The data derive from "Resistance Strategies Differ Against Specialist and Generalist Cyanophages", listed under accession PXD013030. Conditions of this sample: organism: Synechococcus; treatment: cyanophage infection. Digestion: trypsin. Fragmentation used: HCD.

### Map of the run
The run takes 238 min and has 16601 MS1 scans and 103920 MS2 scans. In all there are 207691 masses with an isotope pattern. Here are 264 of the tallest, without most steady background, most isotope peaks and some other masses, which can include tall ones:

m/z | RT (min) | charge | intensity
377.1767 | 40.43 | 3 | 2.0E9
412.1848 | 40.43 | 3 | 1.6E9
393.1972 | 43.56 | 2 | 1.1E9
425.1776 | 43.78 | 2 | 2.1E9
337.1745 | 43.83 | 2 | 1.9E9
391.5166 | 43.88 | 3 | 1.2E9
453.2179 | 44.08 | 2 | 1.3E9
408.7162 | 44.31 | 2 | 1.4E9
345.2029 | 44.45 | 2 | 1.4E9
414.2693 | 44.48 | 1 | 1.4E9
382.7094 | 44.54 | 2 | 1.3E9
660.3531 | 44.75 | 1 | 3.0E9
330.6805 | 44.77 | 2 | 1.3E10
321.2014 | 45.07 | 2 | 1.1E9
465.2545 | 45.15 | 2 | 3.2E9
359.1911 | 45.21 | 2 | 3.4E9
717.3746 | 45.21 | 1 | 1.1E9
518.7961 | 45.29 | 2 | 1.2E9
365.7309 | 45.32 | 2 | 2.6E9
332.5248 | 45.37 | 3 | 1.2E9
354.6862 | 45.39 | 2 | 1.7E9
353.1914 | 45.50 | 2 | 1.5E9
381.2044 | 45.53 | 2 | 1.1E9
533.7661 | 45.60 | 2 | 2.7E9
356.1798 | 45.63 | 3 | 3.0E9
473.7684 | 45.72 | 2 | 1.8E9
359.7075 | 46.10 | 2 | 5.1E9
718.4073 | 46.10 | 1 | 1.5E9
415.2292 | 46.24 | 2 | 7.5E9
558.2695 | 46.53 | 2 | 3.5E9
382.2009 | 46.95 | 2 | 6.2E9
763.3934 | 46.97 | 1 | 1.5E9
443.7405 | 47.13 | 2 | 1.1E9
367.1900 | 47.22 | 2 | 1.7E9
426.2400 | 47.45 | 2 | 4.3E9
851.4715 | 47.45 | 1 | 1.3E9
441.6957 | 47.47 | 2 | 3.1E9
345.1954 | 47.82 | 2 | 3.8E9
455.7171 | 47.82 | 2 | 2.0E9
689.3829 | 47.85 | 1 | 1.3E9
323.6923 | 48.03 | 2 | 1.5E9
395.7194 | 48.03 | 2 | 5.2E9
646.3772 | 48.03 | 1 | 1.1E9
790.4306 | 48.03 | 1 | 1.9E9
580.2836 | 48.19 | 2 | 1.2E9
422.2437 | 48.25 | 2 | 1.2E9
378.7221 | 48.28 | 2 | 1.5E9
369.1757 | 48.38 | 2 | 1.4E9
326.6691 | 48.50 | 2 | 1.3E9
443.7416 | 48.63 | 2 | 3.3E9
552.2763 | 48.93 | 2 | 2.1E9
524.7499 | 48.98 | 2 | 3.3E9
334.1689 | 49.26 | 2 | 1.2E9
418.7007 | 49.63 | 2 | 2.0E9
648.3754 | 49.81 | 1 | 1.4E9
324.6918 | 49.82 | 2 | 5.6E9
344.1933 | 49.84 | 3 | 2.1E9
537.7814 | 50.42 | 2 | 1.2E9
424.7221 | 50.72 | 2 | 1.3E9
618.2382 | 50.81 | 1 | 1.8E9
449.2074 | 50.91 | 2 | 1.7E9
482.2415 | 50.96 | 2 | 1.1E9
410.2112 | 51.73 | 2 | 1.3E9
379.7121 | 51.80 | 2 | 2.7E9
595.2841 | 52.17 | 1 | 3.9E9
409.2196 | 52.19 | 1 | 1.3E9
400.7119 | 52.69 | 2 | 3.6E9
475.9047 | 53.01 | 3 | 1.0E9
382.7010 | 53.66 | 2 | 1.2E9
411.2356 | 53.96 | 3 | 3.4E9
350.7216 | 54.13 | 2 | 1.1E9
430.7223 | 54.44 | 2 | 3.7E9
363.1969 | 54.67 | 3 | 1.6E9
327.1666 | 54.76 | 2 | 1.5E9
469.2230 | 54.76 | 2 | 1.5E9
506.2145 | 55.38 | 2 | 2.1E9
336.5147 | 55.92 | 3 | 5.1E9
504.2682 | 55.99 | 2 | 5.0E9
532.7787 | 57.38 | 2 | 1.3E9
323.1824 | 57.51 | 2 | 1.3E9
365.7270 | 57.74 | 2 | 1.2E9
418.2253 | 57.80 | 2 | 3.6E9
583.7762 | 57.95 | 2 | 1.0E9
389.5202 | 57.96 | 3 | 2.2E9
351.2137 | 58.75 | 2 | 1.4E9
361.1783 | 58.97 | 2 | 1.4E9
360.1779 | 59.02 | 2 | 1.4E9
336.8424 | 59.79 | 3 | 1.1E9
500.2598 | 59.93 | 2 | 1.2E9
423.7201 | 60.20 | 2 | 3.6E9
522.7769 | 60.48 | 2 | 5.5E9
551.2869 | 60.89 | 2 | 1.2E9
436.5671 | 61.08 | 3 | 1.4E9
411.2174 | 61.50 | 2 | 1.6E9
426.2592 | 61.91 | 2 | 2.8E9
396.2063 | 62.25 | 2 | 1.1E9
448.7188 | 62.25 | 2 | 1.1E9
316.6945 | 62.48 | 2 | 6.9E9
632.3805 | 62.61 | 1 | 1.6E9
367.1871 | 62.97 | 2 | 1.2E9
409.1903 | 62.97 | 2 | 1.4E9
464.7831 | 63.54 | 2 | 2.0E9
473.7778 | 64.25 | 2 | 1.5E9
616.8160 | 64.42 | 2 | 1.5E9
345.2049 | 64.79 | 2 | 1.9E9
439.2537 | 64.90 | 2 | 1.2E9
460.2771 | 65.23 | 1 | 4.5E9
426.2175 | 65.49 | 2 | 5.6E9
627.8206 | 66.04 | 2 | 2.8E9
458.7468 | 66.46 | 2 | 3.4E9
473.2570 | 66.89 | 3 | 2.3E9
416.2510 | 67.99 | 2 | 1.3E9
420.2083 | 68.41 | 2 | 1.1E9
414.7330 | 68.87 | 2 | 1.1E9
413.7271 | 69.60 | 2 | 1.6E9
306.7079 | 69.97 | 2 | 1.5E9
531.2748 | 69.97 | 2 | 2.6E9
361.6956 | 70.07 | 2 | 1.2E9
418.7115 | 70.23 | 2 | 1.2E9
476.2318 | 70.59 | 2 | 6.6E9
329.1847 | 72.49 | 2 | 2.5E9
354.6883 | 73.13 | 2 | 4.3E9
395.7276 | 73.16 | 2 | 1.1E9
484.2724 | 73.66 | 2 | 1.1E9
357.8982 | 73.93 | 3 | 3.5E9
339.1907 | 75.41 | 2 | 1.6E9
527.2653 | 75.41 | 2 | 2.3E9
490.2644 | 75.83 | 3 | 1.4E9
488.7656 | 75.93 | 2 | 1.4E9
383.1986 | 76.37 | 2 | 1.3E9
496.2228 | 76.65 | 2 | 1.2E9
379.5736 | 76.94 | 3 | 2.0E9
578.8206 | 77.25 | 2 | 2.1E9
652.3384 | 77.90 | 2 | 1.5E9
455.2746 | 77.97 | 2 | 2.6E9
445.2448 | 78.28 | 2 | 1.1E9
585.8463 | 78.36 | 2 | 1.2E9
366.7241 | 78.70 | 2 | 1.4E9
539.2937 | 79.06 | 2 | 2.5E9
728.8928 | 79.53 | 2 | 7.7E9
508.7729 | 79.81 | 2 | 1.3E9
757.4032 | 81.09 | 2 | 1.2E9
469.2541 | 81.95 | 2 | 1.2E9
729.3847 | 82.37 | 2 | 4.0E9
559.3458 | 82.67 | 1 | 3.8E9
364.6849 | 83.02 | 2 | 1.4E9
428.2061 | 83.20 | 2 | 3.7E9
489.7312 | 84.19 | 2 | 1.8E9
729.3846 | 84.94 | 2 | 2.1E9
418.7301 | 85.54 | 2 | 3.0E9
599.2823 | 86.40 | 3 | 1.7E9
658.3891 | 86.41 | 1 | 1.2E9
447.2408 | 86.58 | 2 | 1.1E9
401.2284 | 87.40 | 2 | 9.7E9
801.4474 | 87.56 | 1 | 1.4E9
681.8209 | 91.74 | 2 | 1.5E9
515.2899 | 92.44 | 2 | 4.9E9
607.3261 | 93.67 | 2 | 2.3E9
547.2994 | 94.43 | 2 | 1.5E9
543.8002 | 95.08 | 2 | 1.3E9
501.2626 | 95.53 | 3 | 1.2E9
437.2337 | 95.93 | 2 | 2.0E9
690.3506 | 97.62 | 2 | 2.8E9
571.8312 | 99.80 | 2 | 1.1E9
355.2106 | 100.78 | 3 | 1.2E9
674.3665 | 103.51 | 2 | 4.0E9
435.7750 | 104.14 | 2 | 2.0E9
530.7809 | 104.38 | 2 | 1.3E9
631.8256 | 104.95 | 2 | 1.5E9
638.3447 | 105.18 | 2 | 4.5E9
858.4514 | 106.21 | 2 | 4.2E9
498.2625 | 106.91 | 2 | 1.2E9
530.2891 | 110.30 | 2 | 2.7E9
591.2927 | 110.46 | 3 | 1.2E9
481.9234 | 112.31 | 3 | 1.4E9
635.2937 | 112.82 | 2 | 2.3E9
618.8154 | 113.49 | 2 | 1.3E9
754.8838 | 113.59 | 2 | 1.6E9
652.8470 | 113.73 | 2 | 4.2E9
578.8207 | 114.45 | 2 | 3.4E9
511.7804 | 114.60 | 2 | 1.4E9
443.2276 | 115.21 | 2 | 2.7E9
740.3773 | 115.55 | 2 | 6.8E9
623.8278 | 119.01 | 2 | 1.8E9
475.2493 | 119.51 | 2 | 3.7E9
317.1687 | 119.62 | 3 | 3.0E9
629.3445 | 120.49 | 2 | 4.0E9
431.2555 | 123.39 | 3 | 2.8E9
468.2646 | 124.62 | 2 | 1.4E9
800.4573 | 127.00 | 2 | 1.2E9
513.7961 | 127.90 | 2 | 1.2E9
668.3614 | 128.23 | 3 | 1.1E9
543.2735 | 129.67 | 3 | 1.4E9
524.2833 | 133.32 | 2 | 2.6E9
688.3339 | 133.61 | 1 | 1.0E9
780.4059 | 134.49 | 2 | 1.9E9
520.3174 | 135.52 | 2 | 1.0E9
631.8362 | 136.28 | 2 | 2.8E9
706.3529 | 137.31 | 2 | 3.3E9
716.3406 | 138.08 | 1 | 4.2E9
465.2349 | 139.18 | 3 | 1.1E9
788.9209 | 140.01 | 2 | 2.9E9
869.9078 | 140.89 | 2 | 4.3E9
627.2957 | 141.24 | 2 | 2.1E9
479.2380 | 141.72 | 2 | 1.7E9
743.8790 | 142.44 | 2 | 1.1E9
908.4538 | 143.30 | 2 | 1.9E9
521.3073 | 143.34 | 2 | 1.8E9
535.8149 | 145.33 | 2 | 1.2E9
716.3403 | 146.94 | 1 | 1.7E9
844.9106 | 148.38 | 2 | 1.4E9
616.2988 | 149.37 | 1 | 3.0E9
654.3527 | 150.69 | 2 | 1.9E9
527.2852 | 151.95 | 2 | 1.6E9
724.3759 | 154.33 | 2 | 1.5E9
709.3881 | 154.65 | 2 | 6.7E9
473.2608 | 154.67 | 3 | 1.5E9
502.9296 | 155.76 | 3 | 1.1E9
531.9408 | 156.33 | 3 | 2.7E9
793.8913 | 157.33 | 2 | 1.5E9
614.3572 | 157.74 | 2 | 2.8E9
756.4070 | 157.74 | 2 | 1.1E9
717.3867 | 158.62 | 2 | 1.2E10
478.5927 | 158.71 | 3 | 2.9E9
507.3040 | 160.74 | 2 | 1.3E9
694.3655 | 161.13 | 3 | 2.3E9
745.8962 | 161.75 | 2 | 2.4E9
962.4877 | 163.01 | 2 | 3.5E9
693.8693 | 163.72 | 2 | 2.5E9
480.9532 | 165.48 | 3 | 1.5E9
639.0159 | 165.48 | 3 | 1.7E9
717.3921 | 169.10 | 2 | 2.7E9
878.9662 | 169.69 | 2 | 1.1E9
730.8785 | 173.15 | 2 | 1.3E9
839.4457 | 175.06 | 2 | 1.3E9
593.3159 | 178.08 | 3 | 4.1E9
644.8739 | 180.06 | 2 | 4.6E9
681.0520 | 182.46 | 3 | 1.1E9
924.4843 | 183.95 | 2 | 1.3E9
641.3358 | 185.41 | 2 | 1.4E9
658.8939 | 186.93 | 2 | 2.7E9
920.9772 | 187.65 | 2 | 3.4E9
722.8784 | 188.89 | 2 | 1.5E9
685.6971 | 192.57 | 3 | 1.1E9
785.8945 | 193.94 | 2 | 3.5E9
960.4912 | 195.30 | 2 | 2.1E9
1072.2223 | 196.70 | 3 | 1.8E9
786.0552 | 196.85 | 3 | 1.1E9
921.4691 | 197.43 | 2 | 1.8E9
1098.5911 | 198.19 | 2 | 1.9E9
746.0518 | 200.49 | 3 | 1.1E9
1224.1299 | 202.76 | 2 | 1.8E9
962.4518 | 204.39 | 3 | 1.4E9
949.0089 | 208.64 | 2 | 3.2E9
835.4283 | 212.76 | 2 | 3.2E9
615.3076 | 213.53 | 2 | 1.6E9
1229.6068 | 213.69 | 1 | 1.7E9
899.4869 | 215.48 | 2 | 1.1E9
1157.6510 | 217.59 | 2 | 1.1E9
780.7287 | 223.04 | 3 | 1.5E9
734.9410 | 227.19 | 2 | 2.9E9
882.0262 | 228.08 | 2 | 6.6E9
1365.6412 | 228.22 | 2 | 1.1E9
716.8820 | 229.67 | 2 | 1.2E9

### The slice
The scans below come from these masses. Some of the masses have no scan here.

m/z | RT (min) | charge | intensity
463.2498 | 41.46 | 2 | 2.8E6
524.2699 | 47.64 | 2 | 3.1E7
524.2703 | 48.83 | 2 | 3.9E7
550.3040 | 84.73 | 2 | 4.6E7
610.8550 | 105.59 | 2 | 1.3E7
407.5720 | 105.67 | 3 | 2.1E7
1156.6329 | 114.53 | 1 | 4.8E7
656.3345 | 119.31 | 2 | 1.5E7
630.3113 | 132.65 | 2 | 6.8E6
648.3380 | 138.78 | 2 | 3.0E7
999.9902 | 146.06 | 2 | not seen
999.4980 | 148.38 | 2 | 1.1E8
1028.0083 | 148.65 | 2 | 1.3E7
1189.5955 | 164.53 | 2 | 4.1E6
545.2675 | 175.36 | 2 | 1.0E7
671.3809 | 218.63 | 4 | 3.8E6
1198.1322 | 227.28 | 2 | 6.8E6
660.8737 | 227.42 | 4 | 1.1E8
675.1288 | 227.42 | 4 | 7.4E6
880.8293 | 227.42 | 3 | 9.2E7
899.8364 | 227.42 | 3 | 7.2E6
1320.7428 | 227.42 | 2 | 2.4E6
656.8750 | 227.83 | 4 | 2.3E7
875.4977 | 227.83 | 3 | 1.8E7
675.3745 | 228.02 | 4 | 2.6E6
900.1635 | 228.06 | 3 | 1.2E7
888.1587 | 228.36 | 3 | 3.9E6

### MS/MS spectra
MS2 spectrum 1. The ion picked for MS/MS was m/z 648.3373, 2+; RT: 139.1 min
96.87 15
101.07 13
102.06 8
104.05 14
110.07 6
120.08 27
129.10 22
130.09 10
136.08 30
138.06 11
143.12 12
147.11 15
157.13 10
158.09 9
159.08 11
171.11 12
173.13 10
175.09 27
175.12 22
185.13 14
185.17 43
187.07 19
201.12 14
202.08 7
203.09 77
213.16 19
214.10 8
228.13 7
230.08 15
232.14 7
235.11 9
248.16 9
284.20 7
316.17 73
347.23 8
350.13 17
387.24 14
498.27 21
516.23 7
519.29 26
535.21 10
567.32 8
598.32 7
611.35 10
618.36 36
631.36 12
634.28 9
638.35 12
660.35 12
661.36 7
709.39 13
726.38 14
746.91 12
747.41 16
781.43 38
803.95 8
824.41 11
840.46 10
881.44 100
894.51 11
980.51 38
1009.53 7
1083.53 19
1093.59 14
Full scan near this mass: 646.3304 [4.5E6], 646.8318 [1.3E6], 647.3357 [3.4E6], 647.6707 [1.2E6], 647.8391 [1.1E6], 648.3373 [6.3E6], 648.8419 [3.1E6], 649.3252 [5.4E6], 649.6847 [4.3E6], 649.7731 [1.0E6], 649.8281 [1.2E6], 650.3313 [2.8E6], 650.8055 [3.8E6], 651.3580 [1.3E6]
Suggested sequence: MALVGDAAGYVTK, probability 0.99
Labelled peaks: y9 (881.44) | b2 (203.09) | b3 (316.17) | LV-CO internal (185.17) | y10 (980.51) | Y immonium (136.08) | a2 (175.09) | y1-H2O (129.10) | LV internal (213.16) | DA internal (187.07) | y1 (147.11) | M immonium (104.05) | VT internal (201.12) | AL internal (185.13) | y11 (1093.59) | y7 (709.39) | y6 (638.35) | y8 (824.41) | DA-CO internal (159.08) | y1-NH3 (130.09) | VT-CO internal (173.13) | AL-CO internal (157.13) | y2 (248.16) | y3 (347.23) | y5 (567.32) | ALV internal (284.20)

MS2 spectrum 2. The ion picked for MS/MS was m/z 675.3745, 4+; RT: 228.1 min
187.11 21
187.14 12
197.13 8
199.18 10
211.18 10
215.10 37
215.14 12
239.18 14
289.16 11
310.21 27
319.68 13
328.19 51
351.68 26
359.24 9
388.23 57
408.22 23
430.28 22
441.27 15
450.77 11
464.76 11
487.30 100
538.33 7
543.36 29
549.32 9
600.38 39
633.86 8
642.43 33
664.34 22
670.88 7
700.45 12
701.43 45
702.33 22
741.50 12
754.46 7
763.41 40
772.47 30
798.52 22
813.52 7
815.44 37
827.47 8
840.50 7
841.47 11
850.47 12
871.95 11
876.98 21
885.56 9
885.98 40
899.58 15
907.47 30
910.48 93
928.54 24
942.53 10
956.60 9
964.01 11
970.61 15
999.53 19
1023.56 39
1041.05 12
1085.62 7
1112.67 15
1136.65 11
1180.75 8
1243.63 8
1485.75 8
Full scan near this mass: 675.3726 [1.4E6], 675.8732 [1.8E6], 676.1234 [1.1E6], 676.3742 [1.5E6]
Suggested sequence: TGK[Carboxymethyl]PLM[Oxidation]IIAEDIEKEALATLVVNR, probability 0.65 / another sequence or form, probability 0.35
Labelled peaks: y4 (487.30) | y3 (388.23) | y6 (701.43) | y16++ (885.98) | y5 (600.38) | b7 (815.44) | b16++ (907.47) | y7 (772.47) | b6++ (351.68) | b7++ (408.22) | y16-H2O++ (876.98) | b18++ (999.53) | b19-H2O++ (1041.05) | TL-CO internal (187.14) | y15++ (850.47) | TL internal (215.14) | b17++ (964.01) | y15-H2O++ (841.47) | b15++ (871.95) | y2 (289.16) | b8++ (464.76) | y17++ (942.53) | y9 (956.60) | y8 (885.56) | TL-H2O internal (197.13) | b13 (1485.75) | b11 (1243.63) | y7-H2O (754.46) | precursor-H2O++++ (670.88)

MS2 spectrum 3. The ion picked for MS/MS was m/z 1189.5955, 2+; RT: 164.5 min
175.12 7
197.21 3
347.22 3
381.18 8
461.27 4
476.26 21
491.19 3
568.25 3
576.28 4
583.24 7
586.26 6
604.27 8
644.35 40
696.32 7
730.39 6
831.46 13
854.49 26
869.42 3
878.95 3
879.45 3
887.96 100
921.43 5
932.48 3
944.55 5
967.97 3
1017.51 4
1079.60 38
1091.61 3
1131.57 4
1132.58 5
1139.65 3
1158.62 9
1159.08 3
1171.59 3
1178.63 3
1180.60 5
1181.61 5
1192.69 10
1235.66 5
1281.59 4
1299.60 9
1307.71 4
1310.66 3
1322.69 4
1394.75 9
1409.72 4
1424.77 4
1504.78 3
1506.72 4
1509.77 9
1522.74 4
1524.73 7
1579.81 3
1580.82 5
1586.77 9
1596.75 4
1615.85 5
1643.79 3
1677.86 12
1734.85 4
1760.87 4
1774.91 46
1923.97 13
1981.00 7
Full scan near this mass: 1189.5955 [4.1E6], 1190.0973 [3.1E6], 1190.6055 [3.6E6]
Suggested sequence: VLSSGC[Carbamidomethyl]PPADSDLPQPLPAPGFR, probability 0.99
Labelled peaks: y17++ (887.96) | y17 (1774.91) | y6 (644.35) | y10 (1079.60) | y8 (854.49) | y4 (476.26) | y16 (1677.86) | y11 (1192.69) | y13 (1394.75) | b13 (1299.60) | y14 (1509.77) | b6 (604.27) | PPAD internal (381.18) | PPADSD internal (583.24) | b6-H2O (586.26) | precursor-H2O++ (1180.60) | y15 (1580.82) | a6 (576.28) | y12 (1307.71) | b17 (1734.85) | b13-H2O (1281.59) | y17-NH3++ (879.45) | y18++ (967.97) | b9 (869.42) | y17-H2O++ (878.95)

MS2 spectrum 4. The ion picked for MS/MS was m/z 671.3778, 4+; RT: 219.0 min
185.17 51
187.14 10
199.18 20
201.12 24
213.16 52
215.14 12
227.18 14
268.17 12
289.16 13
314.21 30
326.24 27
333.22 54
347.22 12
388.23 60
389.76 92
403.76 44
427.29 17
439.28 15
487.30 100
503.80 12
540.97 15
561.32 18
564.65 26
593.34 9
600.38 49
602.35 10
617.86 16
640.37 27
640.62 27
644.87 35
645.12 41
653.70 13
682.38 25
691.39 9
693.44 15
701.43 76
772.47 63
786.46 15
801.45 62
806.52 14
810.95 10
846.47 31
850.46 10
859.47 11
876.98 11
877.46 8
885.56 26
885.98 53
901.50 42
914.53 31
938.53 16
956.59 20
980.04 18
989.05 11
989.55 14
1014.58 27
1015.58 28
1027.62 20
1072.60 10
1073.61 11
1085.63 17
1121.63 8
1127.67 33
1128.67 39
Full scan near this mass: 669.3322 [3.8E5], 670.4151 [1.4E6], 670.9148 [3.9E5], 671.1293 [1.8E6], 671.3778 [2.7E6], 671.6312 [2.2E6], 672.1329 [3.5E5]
Suggested sequence: [Acetyl]-TGKPLM[Oxidation]IIAEDIEKEALATLVVNR, probability 0.60 / TGK[Acetyl]PLM[Oxidation]IIAEDIEKEALATLVVNR, probability 0.15 / another sequence or form, probability 0.25
Positional isomers that this scan does not fully resolve.
Labelled peaks for the leading candidate: y4 (487.30) | y6 (701.43) | y7 (772.47) | y3 (388.23) | y16++ (885.98) | y5 (600.38) | TLV internal (314.21) | y8 (885.56) | y9 (956.59) | y10 (1085.63) | y2 (289.16) | y16-H2O++ (876.98) | y15++ (850.46) | y16-NH3++ (877.46)

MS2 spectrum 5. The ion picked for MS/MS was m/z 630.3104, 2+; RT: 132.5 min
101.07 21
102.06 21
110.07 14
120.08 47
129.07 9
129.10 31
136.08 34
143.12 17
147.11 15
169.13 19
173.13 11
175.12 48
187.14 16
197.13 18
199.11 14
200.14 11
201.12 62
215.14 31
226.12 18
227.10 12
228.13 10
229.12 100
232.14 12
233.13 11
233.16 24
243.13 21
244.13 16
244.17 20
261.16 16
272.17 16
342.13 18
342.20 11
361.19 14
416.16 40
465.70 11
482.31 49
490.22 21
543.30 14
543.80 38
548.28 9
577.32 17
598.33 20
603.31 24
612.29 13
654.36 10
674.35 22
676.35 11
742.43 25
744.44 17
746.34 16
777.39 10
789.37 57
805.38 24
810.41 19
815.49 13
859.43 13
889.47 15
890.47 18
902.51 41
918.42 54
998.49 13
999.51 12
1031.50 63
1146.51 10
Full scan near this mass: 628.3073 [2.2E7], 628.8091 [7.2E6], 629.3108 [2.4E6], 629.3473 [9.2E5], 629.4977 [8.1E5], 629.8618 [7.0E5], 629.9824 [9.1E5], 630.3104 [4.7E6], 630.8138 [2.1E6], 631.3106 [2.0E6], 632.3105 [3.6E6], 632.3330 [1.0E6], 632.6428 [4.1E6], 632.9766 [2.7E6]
Suggested sequence: VEIEDALEADR, probability 0.99
Labelled peaks: b2 (229.12) | y9 (1031.50) | a2 (201.12) | y7 (789.37) | y8 (918.42) | y1 (175.12) | y5 (603.31) | y6 (674.35) | E immonium (102.06) | y4 (490.22) | y3 (361.19) | b3 (342.20)

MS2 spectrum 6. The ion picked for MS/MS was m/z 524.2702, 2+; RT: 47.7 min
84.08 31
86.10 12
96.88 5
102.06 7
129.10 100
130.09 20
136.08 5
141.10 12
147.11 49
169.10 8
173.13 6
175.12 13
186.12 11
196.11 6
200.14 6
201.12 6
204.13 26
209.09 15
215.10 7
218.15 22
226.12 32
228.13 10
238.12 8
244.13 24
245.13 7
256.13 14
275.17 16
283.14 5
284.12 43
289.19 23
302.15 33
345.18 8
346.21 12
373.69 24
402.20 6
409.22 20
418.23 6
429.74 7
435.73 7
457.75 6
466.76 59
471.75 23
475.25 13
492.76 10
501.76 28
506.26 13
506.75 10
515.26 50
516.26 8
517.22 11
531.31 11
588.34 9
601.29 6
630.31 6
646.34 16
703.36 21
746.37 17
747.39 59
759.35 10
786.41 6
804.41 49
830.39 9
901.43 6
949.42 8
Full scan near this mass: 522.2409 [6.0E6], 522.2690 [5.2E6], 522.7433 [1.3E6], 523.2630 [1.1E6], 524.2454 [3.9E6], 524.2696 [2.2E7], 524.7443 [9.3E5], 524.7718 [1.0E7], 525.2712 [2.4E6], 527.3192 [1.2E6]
Suggested sequence: DKTD[Carbamidomethyl]IEAAK, probability 0.65 / another sequence or form, probability 0.35
Labelled peaks: y1-H2O (129.10) | y8++ (466.76) | precursor-H2O++ (515.26) | y7 (804.41) | y1 (147.11) | b2-H2O (226.12) | K-NH3 immonium (84.08) | b2 (244.13) | y3 (289.19) | y2 (218.15) | y6 (703.36) | y1-NH3 (130.09) | L/I immonium (86.10) | b4 (517.22) | y5 (531.31) | b6 (759.35) | b7 (830.39) | b3 (345.18) | E immonium (102.06) | KTD[Carbamidomethyl] internal (402.20) | y8-H2O++ (457.75) | y7-H2O (786.41) | b5 (630.31) | y4 (418.23) | b8 (901.43) | y2-NH3 (201.12) | y2-H2O (200.14)

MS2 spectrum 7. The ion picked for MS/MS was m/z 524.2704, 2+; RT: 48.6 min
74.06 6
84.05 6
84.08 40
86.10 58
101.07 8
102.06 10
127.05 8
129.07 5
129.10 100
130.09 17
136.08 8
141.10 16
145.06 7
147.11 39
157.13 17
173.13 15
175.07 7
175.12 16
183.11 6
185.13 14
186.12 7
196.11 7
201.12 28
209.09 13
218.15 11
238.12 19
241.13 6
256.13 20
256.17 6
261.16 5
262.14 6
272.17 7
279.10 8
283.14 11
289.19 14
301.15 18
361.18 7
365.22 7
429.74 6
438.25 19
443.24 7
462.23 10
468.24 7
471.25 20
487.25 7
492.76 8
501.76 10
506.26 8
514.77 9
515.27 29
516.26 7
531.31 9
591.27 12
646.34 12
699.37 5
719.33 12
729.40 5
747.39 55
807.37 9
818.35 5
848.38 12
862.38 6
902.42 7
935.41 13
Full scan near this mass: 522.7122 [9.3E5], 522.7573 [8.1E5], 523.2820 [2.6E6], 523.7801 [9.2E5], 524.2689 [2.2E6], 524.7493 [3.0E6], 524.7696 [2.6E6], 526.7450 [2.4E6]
Suggested sequence: [Carbamidomethyl]-DKTDIEAAK, probability 0.75 / D[Carbamidomethyl]KTDIEAAK, probability 0.10 / another sequence or form, probability 0.15
Positional isomers that this scan does not fully resolve.
Labelled peaks for the leading candidate: y1-H2O (129.10) | L/I immonium (86.10) | y7 (747.39) | K-NH3 immonium (84.08) | y1 (147.11) | precursor-H2O++ (515.27) | y2-NH3 (201.12) | y8++ (438.25) | b2 (301.15) | y1-NH3 (130.09) | y3 (289.19) | y6 (646.34) | y2 (218.15) | b2-H2O (283.14) | E immonium (102.06) | y5 (531.31) | a1 (145.06) | y8-NH3++ (429.74) | T immonium (74.06) | E-H2O immonium (84.05)

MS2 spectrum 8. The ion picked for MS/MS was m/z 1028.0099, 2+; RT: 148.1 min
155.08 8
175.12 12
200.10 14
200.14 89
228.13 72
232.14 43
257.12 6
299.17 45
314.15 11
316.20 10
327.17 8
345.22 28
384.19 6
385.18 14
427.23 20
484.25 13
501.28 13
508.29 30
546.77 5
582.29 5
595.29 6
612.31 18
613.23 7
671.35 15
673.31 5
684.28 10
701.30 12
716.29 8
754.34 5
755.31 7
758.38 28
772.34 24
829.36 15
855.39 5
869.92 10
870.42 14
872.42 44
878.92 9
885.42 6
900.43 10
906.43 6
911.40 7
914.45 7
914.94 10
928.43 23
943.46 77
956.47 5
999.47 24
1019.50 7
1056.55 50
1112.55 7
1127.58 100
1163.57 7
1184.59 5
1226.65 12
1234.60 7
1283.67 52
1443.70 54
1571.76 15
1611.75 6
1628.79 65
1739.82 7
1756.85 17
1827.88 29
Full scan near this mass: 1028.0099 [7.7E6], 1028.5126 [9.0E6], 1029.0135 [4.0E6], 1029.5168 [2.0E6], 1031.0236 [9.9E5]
Suggested sequence: [Carbamidomethyl]-AVAQGQC[Carbamidomethyl]GVALANSYYLGR, probability 0.55 / another sequence or form, probability 0.45
Labelled peaks: y10 (1127.58) | a2 (200.14) | y8 (943.46) | b2 (228.13) | y15 (1628.79) | y13 (1443.70) | y12 (1283.67) | y9 (1056.55) | b3 (299.17) | y7 (872.42) | y2 (232.14) | y4 (508.29) | y17 (1827.88) | y6 (758.38) | y3 (345.22) | b7 (772.34) | b10 (999.47) | b9 (928.43) | b4 (427.23) | b6 (612.31) | y16 (1756.85) | y5 (671.35) | y14 (1571.76) | b8 (829.36) | AQ internal (200.10) | y16-NH3++ (870.42) | AQGQ internal (385.18) | b5 (484.25) | y11 (1226.65) | y1 (175.12) | QGQ internal (314.15) | y16-H2O++ (869.92) | a9 (900.43) | y16++ (878.92) | precursor-NH3++ (1019.50) | y17++ (914.45) | b9-NH3 (911.40) | b7-NH3 (755.31) | b11 (1112.55) | y16-NH3 (1739.82) | b6-NH3 (595.29) | AQG internal (257.12) | y15-NH3 (1611.75) | y7-NH3 (855.39)

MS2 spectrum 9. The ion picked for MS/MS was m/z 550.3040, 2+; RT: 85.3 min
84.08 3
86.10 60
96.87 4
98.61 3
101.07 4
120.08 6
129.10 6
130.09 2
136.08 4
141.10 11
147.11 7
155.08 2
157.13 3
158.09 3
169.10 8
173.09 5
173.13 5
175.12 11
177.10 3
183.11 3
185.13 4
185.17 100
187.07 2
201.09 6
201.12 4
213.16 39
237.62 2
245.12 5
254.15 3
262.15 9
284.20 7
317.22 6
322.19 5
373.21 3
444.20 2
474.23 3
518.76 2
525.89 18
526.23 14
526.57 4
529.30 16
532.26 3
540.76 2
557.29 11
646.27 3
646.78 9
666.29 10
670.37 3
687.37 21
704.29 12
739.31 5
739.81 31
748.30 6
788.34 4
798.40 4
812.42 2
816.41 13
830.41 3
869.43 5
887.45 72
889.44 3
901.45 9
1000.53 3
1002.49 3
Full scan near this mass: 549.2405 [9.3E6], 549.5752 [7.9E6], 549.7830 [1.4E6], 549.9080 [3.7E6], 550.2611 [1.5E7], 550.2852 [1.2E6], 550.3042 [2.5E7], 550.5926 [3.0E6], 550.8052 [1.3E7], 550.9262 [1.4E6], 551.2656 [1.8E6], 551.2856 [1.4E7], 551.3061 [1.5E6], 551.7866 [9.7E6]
Suggested sequence: VIAEGTPDGLK, probability 0.99
Labelled peaks: a2 (185.17) | y9 (887.45) | L/I immonium (86.10) | b2 (213.16) | y7 (687.37) | y5 (529.30) | y8 (816.41) | b3 (284.20) | y1 (147.11) | y3 (317.22) | AE internal (201.09) | y1-H2O (129.10) | y9-H2O (869.43) | AE-CO internal (173.09) | y8-H2O (798.40) | y10 (1000.53) | K-NH3 immonium (84.08) | y1-NH3 (130.09) | EG internal (187.07)
Probable co-eluting peptide: VTAC[Carbamidomethyl]IPSPEK, charge 2, m/z 551.28; its peaks: b2 (201.12) | y3 (373.21) | y5 (557.29) | y7 (830.41) | y8 (901.45)

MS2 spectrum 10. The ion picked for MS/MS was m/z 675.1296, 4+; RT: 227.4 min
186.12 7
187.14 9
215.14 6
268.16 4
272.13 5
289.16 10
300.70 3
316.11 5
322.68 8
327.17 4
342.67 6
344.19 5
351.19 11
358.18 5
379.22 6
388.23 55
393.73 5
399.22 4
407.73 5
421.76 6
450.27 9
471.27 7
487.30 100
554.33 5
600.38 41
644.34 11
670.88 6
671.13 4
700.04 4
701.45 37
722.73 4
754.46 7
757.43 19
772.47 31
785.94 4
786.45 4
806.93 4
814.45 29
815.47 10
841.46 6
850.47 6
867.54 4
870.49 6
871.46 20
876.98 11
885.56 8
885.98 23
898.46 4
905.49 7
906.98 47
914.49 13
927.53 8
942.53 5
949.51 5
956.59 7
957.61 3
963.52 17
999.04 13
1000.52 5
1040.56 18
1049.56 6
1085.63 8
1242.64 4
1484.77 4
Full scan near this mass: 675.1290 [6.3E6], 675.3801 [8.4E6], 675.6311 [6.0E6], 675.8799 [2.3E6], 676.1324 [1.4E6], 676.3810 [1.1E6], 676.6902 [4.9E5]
Suggested sequence: TGK[Carbamidomethyl]PLM[Oxidation]IIAEDIEKEALATLVVNR, probability 0.55 / [Carbamidomethyl]-TGKPLM[Oxidation]IIAEDIEKEALATLVVNR, probability 0.10 / another sequence or form, probability 0.35
Positional isomers that this scan does not fully resolve.
Labelled peaks for the leading candidate: y4 (487.30) | y3 (388.23) | b16++ (906.98) | y5 (600.38) | y7 (772.47) | b7 (814.45) | y16++ (885.98) | b15++ (871.46) | b19-H2O++ (1040.56) | b17++ (963.52) | b18++ (999.04) | b6++ (351.19) | y16-H2O++ (876.98) | y2 (289.16) | TL-CO internal (187.14) | y10 (1085.63) | b8 (927.53) | y8 (885.56) | y7-H2O (754.46) | y9 (956.59) | PLM[Oxidation]I internal (471.27) | y15++ (850.47) | precursor-NH3++++ (670.88) | b19++ (1049.56) | TL internal (215.14) | y15-H2O++ (841.46) | b6-NH3++ (342.67) | b7++ (407.73) | PLM[Oxidation] internal (358.18) | y2-NH3 (272.13) | y17++ (942.53) | b3 (344.19) | AED internal (316.11) | b5 (554.33) | a7 (786.45) | y14++ (785.94) | b13 (1484.77) | b7-NH3++ (399.22) | b16-NH3++ (898.46) | precursor-NH3++++ isotope (671.13) | b3-NH3 (327.17) | b19+++ (700.04) | b11 (1242.64) | y8-H2O (867.54) | b14++ (806.93) | y5++ (300.70)

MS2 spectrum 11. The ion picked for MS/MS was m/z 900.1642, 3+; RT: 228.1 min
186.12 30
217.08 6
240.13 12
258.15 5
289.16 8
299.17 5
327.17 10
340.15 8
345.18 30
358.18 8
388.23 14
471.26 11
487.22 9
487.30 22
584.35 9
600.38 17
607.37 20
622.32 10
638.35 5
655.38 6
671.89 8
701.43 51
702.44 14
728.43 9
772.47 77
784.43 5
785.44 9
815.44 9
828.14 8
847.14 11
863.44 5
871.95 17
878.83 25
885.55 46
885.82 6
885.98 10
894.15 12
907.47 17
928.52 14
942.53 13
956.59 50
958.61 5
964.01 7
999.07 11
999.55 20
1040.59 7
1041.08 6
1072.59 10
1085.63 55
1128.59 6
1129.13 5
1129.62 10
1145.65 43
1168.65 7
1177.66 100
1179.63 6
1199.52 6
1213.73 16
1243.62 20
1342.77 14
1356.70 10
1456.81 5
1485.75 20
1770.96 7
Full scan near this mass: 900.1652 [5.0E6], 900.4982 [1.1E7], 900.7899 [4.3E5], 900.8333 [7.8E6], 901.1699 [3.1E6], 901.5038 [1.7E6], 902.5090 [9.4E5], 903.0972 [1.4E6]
Suggested sequence: TGK[Carboxymethyl]PLM[Oxidation]IIAEDIEKEALATLVVNR, probability 0.60 / another sequence or form, probability 0.40
Labelled peaks: y21++ (1177.66) | y7 (772.47) | y10 (1085.63) | y6 (701.43) | y9 (956.59) | y8 (885.55) | y21-CH4SO++ (1145.65) | b3 (345.18) | precursor-CH4SO+++ (878.83) | y4 (487.30) | b9 (999.55) | y11++ (607.37) | b13 (1485.75) | b11 (1243.62) | y5 (600.38) | b15++ (871.95) | b16++ (907.47) | y11 (1213.73) | y3 (388.23) | y12 (1342.77) | b8 (928.52) | y17++ (942.53) | EK-H2O internal (240.13) | precursor-H2O+++ (894.15) | PLM[Oxidation]I internal (471.26) | y18++ (999.07) | b12 (1356.70) | y16++ (885.98) | b11++ (622.32) | b3-H2O (327.17) | y19++ (1072.59) | y13++ (728.43) | PLM[Oxidation]II internal (584.35) | y21+++ (785.44) | b7 (815.44) | PLM[Oxidation] internal (358.18) | y2 (289.16) | y12++ (671.89) | y21-H2O++ (1168.65) | y19-CH4SO++ (1040.59) | b17++ (964.01) | y16 (1770.96) | b10 (1128.59) | b11-CH4SO (1179.63) | PLM[Oxidation]IIA internal (655.38) | EK internal (258.15) | y20++ (1129.13) | b6-CH4SO (638.35)

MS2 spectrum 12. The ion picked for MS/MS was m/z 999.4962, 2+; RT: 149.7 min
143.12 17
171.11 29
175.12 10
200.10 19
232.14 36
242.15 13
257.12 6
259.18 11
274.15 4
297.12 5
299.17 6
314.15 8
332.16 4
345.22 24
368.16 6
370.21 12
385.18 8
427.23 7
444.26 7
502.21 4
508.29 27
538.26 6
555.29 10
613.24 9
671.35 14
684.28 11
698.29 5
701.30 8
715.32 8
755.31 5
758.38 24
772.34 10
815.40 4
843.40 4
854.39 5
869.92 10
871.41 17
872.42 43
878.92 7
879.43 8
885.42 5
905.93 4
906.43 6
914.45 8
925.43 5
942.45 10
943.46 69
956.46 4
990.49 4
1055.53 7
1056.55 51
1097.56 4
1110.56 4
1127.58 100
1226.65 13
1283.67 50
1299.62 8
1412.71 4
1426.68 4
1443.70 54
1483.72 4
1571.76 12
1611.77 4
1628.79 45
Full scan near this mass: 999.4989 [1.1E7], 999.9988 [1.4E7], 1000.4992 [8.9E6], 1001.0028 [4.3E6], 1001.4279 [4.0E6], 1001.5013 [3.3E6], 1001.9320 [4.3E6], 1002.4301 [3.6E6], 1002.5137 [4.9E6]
Suggested sequence: AVAQGQC[Carbamidomethyl]GVALANSYYLGR, probability 0.99
Labelled peaks: y10 (1127.58) | y8 (943.46) | y13 (1443.70) | y9 (1056.55) | y12 (1283.67) | y15 (1628.79) | y7 (872.42) | y2 (232.14) | b2 (171.11) | y4 (508.29) | y6 (758.38) | y3 (345.22) | AQ internal (200.10) | b9 (871.41) | a2 (143.12) | y5 (671.35) | y11 (1226.65) | b3 (242.15) | b4 (370.21) | y14 (1571.76) | b10 (942.45) | y1 (175.12) | y16-H2O++ (869.92) | b6 (555.29) | b8 (772.34) | y17++ (914.45) | b7 (715.32) | y16++ isotope (879.43) | QGQ internal (314.15) | AQGQ internal (385.18) | b5 (427.23) | b11 (1055.53) | y16++ (878.92) | b6-NH3 (538.26) | VAQ internal (299.17) | AQG internal (257.12) | y17-NH3++ isotope (906.43) | b8-NH3 (755.31) | b9-NH3 (854.39) | b10-NH3 (925.43) | b7-NH3 (698.29) | y10-NH3 (1110.56) | y17-NH3++ (905.93) | precursor-H2O++ (990.49) | y15-NH3 (1611.77) | y13-NH3 (1426.68)

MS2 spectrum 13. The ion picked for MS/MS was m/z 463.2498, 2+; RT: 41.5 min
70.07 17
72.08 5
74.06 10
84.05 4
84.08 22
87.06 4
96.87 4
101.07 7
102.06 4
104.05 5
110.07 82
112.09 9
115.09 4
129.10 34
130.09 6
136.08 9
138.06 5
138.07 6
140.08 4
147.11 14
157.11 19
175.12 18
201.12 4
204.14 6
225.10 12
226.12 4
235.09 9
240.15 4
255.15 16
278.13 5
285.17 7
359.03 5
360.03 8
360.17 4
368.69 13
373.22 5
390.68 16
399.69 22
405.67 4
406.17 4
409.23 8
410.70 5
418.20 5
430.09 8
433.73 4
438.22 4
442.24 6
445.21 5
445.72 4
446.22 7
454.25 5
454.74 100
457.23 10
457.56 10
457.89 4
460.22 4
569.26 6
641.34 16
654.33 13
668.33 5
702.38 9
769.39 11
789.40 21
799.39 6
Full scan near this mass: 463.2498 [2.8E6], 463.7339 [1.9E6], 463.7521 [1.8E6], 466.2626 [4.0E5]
Suggested sequence: RQPGSQPR, probability 0.90
Labelled peaks: precursor-NH3++ (454.74) | y1-H2O (157.11) | y1 (175.12) | P immonium (70.07) | y6 (641.34) | y2-NH3 (255.15) | b6 (654.33) | y7 (769.39) | R-NH3 immonium (112.09) | Q immonium (101.07) | b2 (285.17) | precursor-H2O++ (454.25) | Q-NH3 immonium (84.05)

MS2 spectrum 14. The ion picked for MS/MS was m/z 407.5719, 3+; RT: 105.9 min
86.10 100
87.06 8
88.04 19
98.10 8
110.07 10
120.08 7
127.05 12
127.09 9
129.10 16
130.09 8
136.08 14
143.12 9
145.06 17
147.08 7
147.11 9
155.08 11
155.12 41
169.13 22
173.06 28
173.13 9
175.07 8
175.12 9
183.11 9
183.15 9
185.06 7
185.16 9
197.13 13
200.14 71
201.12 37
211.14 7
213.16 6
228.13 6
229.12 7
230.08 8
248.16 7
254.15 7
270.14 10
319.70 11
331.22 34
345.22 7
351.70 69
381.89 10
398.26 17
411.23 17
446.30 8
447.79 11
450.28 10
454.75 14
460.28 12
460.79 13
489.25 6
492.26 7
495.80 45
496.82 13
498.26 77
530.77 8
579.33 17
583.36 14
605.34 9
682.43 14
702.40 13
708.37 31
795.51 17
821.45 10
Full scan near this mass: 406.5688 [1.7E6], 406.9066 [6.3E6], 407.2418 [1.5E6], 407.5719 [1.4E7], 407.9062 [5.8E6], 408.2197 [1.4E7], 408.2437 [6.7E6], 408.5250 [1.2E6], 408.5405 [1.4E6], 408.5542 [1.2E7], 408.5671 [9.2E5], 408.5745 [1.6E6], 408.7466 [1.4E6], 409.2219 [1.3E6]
Suggested sequence: DGGPVLVHVVTK, probability 0.99
Labelled peaks: L/I immonium (86.10) | y9+++ (331.22) | b2 (173.06) | a1 (88.04) | y7 (795.51) | y7++ (398.26) | a2 (145.06) | y1-H2O (129.10) | y5 (583.36) | y6 (682.43) | y8++ (447.79) | H immonium (110.07) | y1 (147.11) | y1-NH3 (130.09) | y4 (446.30) | b3 (230.08) | y2 (248.16) | GPV internal (254.15)

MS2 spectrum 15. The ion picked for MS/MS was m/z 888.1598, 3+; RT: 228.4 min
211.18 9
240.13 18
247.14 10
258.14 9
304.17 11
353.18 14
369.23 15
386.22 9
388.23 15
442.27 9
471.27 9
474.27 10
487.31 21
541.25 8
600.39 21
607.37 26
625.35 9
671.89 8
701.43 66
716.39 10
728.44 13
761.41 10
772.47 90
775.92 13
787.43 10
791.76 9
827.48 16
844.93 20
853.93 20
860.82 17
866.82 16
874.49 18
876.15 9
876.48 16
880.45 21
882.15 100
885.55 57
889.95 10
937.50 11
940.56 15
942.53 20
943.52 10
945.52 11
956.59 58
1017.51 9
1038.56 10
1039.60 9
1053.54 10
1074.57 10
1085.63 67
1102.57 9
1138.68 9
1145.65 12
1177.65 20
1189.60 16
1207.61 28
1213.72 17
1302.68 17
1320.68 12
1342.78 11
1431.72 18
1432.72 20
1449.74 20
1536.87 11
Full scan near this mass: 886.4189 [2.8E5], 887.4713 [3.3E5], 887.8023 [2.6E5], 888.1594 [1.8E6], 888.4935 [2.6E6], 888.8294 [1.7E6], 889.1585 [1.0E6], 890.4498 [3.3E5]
Suggested sequence: no reliable match

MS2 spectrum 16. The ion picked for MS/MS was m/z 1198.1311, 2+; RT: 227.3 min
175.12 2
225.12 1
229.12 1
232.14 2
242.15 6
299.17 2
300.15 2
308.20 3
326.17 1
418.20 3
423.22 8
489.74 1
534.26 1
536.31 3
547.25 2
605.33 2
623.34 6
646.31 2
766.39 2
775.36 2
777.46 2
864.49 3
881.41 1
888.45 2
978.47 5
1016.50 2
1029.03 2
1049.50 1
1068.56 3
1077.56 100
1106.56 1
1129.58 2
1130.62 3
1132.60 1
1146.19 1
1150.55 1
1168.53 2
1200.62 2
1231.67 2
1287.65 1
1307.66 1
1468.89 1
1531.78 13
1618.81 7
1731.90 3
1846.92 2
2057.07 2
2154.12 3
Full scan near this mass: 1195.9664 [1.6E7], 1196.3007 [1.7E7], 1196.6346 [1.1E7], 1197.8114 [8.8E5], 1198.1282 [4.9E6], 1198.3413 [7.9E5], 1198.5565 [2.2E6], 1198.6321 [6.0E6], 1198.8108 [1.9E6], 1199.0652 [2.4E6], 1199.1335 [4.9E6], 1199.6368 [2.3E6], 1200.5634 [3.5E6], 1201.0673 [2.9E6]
Suggested sequence: LQPPLDLSPFSALQLEVEGEGR, probability 0.99
Labelled peaks: y20++ (1077.56) | y14 (1531.78) | PPLD internal (423.22) | y15 (1618.81) | b2 (242.15) | PPLDLS internal (623.34) | PPLDL internal (536.31) | PPL internal (308.20) | y16 (1731.90) | y20 (2154.12) | y4 (418.20) | y20-H2O++ (1068.56) | b8 (864.49) | y6 (646.31) | y5 (547.25) | y2 (232.14) | y19 (2057.07) | b7 (777.46) | y8 (888.45) | y9 (1016.50) | y7 (775.36) | y14++ (766.39) | y1 (175.12) | y17 (1846.92) | y10 (1129.58) | y19++ (1029.03) | y11 (1200.62) | y12 (1287.65) | LD internal (229.12) | b2-NH3 (225.12) | PLD internal (326.17)

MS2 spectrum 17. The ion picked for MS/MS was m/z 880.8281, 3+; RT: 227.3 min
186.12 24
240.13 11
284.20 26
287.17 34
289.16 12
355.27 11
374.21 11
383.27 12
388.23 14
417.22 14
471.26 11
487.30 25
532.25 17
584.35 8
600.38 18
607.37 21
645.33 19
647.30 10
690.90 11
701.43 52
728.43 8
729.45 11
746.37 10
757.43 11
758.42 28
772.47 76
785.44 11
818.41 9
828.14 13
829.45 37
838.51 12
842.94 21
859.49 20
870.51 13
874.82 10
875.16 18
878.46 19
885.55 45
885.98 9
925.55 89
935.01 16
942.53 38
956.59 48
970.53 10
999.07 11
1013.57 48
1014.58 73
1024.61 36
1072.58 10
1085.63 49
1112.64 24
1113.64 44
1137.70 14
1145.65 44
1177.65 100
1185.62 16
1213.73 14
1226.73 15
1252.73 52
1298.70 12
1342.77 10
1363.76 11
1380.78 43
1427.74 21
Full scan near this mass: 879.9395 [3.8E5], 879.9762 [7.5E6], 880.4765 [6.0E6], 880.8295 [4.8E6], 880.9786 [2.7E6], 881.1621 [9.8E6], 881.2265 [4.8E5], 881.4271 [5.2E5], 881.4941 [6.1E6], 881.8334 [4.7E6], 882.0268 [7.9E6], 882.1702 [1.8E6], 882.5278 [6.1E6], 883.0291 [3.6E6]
Suggested sequence: TGKPLM[Oxidation]IIAEDIEKEALATLVVNR, probability 0.99
Labelled peaks: y21++ (1177.65) | y7 (772.47) | y6 (701.43) | y10 (1085.63) | y9 (956.59) | y8 (885.55) | y21-CH4SO++ (1145.65) | y17++ (942.53) | b3 (287.17) | y4 (487.30) | GK internal (186.12) | b13 (1427.74) | b15++ (842.94) | y11++ (607.37) | precursor-CH4SO+++ (859.49) | b16++ (878.46) | y5 (600.38) | precursor-NH3+++ (875.16) | b17++ (935.01) | b11 (1185.62) | y11 (1213.73) | y3 (388.23) | b8 (870.51) | y22+++ (828.14) | y2 (289.16) | b12 (1298.70) | PLM[Oxidation]I internal (471.26) | b7 (757.43) | y18++ (999.07) | y21+++ (785.44) | y19++ (1072.58) | y12 (1342.77) | b18++ (970.53) | precursor-H2O+++ (874.82) | y16++ (885.98) | y13++ (728.43)

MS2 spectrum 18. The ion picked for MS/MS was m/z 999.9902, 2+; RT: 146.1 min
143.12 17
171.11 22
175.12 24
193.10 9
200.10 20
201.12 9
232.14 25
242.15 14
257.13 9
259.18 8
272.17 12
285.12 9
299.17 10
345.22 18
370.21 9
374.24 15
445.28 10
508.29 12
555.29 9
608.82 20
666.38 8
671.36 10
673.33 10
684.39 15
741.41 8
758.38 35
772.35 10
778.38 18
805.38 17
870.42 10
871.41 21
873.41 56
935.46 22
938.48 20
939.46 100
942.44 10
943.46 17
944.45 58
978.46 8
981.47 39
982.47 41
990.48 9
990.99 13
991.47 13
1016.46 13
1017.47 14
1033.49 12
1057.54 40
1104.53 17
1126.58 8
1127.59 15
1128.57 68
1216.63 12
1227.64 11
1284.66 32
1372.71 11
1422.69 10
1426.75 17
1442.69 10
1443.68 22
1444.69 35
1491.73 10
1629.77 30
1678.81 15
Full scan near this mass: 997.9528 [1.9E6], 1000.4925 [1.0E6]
Relative to scan 12, this peptide measures about 0.99 Da heavier. The peaks in common include that scan's b9, b10, y1, y2, y3, y4, y5 and y6. Moved by the same mass: that scan's y7 to 873.41, y8 to 944.45, y9 to 1057.54, y10 to 1128.57, y11 to 1227.64.
Suggested sequence: AVAQGQC[Carbamidomethyl]GVALAN[Deamidated]SYYLGR, probability 0.99
Labelled peaks: y10 (1128.57) | y8 (944.45) | y7 (873.41) | y9 (1057.54) | y13 (1444.69) | y6 (758.38) | y12 (1284.66) | y15 (1629.77) | y2 (232.14) | y1 (175.12) | b2 (171.11) | b9 (871.41) | AQ internal (200.10) | y3 (345.22) | a2 (143.12) | b3 (242.15) | precursor-NH3++ (991.47) | precursor-H2O++ (990.99) | y4 (508.29) | y11 (1227.64) | y16-H2O++ (870.42) | y5 (671.36) | b8 (772.35) | VAQ internal (299.17) | b10 (942.44) | AQG internal (257.13) | b6 (555.29) | b4 (370.21) | b12 (1126.58)

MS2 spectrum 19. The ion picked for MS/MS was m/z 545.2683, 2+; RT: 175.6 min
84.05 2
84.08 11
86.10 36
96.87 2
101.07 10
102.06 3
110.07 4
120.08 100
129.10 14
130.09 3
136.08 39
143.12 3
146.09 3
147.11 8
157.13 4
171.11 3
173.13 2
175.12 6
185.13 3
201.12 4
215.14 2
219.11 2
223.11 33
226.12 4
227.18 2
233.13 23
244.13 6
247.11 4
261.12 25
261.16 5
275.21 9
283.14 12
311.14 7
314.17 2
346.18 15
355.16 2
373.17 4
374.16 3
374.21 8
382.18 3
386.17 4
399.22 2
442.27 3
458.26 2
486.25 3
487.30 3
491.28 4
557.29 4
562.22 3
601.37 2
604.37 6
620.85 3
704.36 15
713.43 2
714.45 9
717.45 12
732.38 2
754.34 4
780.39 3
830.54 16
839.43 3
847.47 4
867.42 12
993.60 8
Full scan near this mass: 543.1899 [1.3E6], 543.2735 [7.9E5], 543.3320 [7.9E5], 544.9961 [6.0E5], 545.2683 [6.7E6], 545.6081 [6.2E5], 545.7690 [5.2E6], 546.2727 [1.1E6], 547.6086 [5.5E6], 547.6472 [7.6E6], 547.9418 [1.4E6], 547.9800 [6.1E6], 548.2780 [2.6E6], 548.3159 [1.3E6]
Suggested sequence: DKEIAFYFG, probability 0.99
Labelled peaks: F immonium (120.08) | Y immonium (136.08) | L/I immonium (86.10) | y2 (223.11) | b6 (704.36) | b7 (867.42) | FY-CO internal (283.14) | K-NH3 immonium (84.08) | FY internal (311.14) | b2 (244.13) | b5 (557.29) | b3 (373.17) | IA-CO internal (157.13) | b2-H2O (226.12) | y3 (386.17) | IA internal (185.13) | b4 (486.25) | a7 (839.43) | E immonium (102.06) | AFY internal (382.18) | AF internal (219.11) | E-H2O immonium (84.05) | b3-H2O (355.16) | EIA internal (314.17) | a4 (458.26)

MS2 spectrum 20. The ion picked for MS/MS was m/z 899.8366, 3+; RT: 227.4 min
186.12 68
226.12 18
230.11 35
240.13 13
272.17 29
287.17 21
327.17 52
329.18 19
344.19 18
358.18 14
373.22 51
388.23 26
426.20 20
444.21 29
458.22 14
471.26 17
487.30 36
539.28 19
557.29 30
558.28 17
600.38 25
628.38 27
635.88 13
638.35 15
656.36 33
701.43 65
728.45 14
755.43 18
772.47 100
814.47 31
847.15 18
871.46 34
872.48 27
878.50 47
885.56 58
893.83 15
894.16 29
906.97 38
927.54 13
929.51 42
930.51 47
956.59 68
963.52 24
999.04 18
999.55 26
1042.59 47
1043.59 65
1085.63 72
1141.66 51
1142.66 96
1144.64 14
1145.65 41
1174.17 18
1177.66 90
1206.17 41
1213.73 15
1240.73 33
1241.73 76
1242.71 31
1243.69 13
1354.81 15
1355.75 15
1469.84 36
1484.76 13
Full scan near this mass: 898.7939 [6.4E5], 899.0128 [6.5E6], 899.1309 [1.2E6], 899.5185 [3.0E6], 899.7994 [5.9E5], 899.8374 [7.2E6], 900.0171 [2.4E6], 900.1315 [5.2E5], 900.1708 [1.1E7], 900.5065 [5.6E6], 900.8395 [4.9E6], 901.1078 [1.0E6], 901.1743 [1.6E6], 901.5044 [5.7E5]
Suggested sequence: TGK[Carbamidomethyl]PLM[Oxidation]IIAEDIEKEALATLVVNR, probability 0.25 / [Carbamidomethyl]-TGKPLM[Oxidation]IIAEDIEKEALATLVVNR, probability 0.10 / another sequence or form, probability 0.65
Positional isomers that this scan does not fully resolve.
Labelled peaks for the leading candidate: y7 (772.47) | y21++ (1177.66) | y10 (1085.63) | y9 (956.59) | y6 (701.43) | y8 (885.56) | b3-NH3 (327.17) | precursor-CH4SO+++ (878.50) | y21-CH4SO++ (1145.65) | b16++ (906.97) | y4 (487.30) | b15++ (871.46) | precursor-NH3+++ (894.16) | b18++ isotope (999.55) | y3 (388.23) | y5 (600.38) | b17++ (963.52) | KEA internal (329.18) | b3 (344.19) | y22+++ (847.15) | b18++ (999.04) | PLM[Oxidation]I internal (471.26) | y11 (1213.73) | precursor-H2O+++ (893.83) | PLM[Oxidation] internal (358.18) | EKEA internal (458.22) | b13 (1484.76) | b8 (927.54)

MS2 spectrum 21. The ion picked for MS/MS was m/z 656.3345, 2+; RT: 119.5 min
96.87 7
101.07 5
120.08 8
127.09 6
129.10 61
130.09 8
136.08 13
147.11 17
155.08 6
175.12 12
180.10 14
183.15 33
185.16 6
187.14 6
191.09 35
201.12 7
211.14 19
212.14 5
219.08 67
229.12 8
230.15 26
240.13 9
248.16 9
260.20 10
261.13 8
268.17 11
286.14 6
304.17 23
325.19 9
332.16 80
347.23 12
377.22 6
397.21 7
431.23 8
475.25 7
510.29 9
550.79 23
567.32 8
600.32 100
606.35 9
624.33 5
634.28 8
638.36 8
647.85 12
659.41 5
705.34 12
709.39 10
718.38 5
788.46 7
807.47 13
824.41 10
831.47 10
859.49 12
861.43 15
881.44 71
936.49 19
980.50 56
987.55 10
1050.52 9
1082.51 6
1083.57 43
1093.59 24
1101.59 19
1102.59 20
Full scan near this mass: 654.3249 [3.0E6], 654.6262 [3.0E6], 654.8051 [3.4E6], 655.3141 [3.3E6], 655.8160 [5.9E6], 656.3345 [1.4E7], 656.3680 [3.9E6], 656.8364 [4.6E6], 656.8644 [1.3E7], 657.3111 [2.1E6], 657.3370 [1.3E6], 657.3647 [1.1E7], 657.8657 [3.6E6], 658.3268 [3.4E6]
Against scan 1, the neutral mass is about 15.99 Da heavier. Shared peaks include that scan's y3, y5, y6, y7, y8, y9, y10 and y11. Moved by the same mass: scan 1's b2 to 219.08, b3 to 332.16.
Suggested sequence: M[Oxidation]ALVGDAAGYVTK, probability 0.99
Labelled peaks: b3 (332.16) | y9 (881.44) | b2 (219.08) | y1-H2O (129.10) | y10 (980.50) | a2 (191.09) | y2-H2O (230.15) | y11 (1093.59) | a3 (304.17) | y1 (147.11) | Y immonium (136.08) | y3 (347.23) | b3-CH4SO (268.17) | y7 (709.39) | y8 (824.41) | y4 (510.29) | y2 (248.16) | y1-NH3 (130.09) | b4 (431.23) | y6 (638.36) | y5 (567.32) | VT internal (201.12) | b2-CH4SO (155.08) | precursor-CH4SO++ (624.33)

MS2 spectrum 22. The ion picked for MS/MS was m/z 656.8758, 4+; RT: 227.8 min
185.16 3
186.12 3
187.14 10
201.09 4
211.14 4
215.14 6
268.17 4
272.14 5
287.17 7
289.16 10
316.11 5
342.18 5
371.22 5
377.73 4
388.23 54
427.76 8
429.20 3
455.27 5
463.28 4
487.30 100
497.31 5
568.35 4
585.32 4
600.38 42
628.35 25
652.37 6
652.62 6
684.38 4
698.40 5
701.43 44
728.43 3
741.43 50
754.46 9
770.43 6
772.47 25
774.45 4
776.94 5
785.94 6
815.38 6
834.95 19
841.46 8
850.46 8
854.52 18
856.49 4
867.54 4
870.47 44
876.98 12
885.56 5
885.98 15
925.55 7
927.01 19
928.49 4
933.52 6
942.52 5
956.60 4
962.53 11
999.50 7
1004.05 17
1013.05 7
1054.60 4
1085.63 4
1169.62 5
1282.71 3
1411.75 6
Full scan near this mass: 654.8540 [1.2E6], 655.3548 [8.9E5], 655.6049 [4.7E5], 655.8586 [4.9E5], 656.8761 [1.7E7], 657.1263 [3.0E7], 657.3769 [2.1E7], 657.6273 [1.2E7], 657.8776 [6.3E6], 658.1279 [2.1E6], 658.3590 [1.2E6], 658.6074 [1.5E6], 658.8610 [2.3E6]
Relative to scan 17, this peptide measures about 15.99 Da lighter. Shared peaks include scan 17's y5, y6, y7, y8, y10, y13++, y16++ and y17++. Moved by the same mass: scan 17's b7 to 741.43, b8 to 854.52, b11 to 1169.62, b12 to 1282.71, b13 to 1411.75.
Suggested sequence: TGKPLMIIAEDIEKEALATLVVNR, probability 0.99
Labelled peaks: y4 (487.30) | y3 (388.23) | b7 (741.43) | b16++ (870.47) | y6 (701.43) | y5 (600.38) | y7 (772.47) | b6 (628.35) | b17++ (927.01) | b15++ (834.95) | b8 (854.52) | b19-H2O++ (1004.05) | y16++ (885.98) | y16-H2O++ (876.98) | b18++ (962.53) | TL-CO internal (187.14) | y2 (289.16) | y7-H2O (754.46) | b8++ (427.76) | y15-H2O++ (841.46) | y15++ (850.46) | b19++ (1013.05) | b3 (287.17) | b9 (925.55) | precursor-H2O++++ (652.37) | b13 (1411.75) | y17-H2O++ (933.52) | y14++ (785.94) | TL internal (215.14) | b14++ (770.43) | precursor-NH3++++ (652.62) | PLM internal (342.18) | b11 (1169.62) | y8 (885.56) | PLMI internal (455.27) | y14-H2O++ (776.94) | y17++ (942.52) | b7++ (371.22) | y2-NH3 (272.14) | b5 (497.31) | AED internal (316.11) | b9++ (463.28) | b11++ (585.32) | PLMII internal (568.35) | y7-H2O++ (377.73) | PL internal (211.14) | y10 (1085.63) | b10 (1054.60) | y8-H2O (867.54) | AE internal (201.09) | y13++ (728.43) | GK internal (186.12) | b12 (1282.71) | IAED internal (429.20)

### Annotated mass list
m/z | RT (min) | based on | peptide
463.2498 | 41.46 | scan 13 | RQPGSQPR
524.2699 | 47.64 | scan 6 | DKTD[Carbamidomethyl]IEAAK (uncertain)
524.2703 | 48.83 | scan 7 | [Carbamidomethyl]-DKTDIEAAK (site uncertain)
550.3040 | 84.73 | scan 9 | VIAEGTPDGLK
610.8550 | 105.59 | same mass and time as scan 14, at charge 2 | DGGPVLVHVVTK
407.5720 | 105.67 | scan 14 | DGGPVLVHVVTK
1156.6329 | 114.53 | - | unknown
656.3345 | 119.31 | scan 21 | M[Oxidation]ALVGDAAGYVTK
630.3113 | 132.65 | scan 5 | VEIEDALEADR
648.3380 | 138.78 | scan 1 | MALVGDAAGYVTK
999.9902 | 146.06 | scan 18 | AVAQGQC[Carbamidomethyl]GVALAN[Deamidated]SYYLGR
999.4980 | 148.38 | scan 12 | AVAQGQC[Carbamidomethyl]GVALANSYYLGR
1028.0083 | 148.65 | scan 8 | [Carbamidomethyl]-AVAQGQC[Carbamidomethyl]GVALANSYYLGR (uncertain)
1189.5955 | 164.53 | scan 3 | VLSSGC[Carbamidomethyl]PPADSDLPQPLPAPGFR
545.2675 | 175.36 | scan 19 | DKEIAFYFG
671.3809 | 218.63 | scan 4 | [Acetyl]-TGKPLM[Oxidation]IIAEDIEKEALATLVVNR (uncertain)
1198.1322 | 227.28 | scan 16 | LQPPLDLSPFSALQLEVEGEGR
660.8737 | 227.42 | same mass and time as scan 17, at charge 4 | TGKPLM[Oxidation]IIAEDIEKEALATLVVNR
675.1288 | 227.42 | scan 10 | TGK[Carbamidomethyl]PLM[Oxidation]IIAEDIEKEALATLVVNR (uncertain)
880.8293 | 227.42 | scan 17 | TGKPLM[Oxidation]IIAEDIEKEALATLVVNR
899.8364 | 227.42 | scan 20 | TGK[Carbamidomethyl]PLM[Oxidation]IIAEDIEKEALATLVVNR (only a guess)
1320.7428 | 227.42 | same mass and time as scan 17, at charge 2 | TGKPLM[Oxidation]IIAEDIEKEALATLVVNR
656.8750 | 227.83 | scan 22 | TGKPLMIIAEDIEKEALATLVVNR
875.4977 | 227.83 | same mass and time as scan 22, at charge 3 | TGKPLMIIAEDIEKEALATLVVNR
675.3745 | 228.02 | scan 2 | TGK[Carboxymethyl]PLM[Oxidation]IIAEDIEKEALATLVVNR (uncertain)
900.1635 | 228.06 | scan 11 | TGK[Carboxymethyl]PLM[Oxidation]IIAEDIEKEALATLVVNR (uncertain)
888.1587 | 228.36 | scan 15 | unknown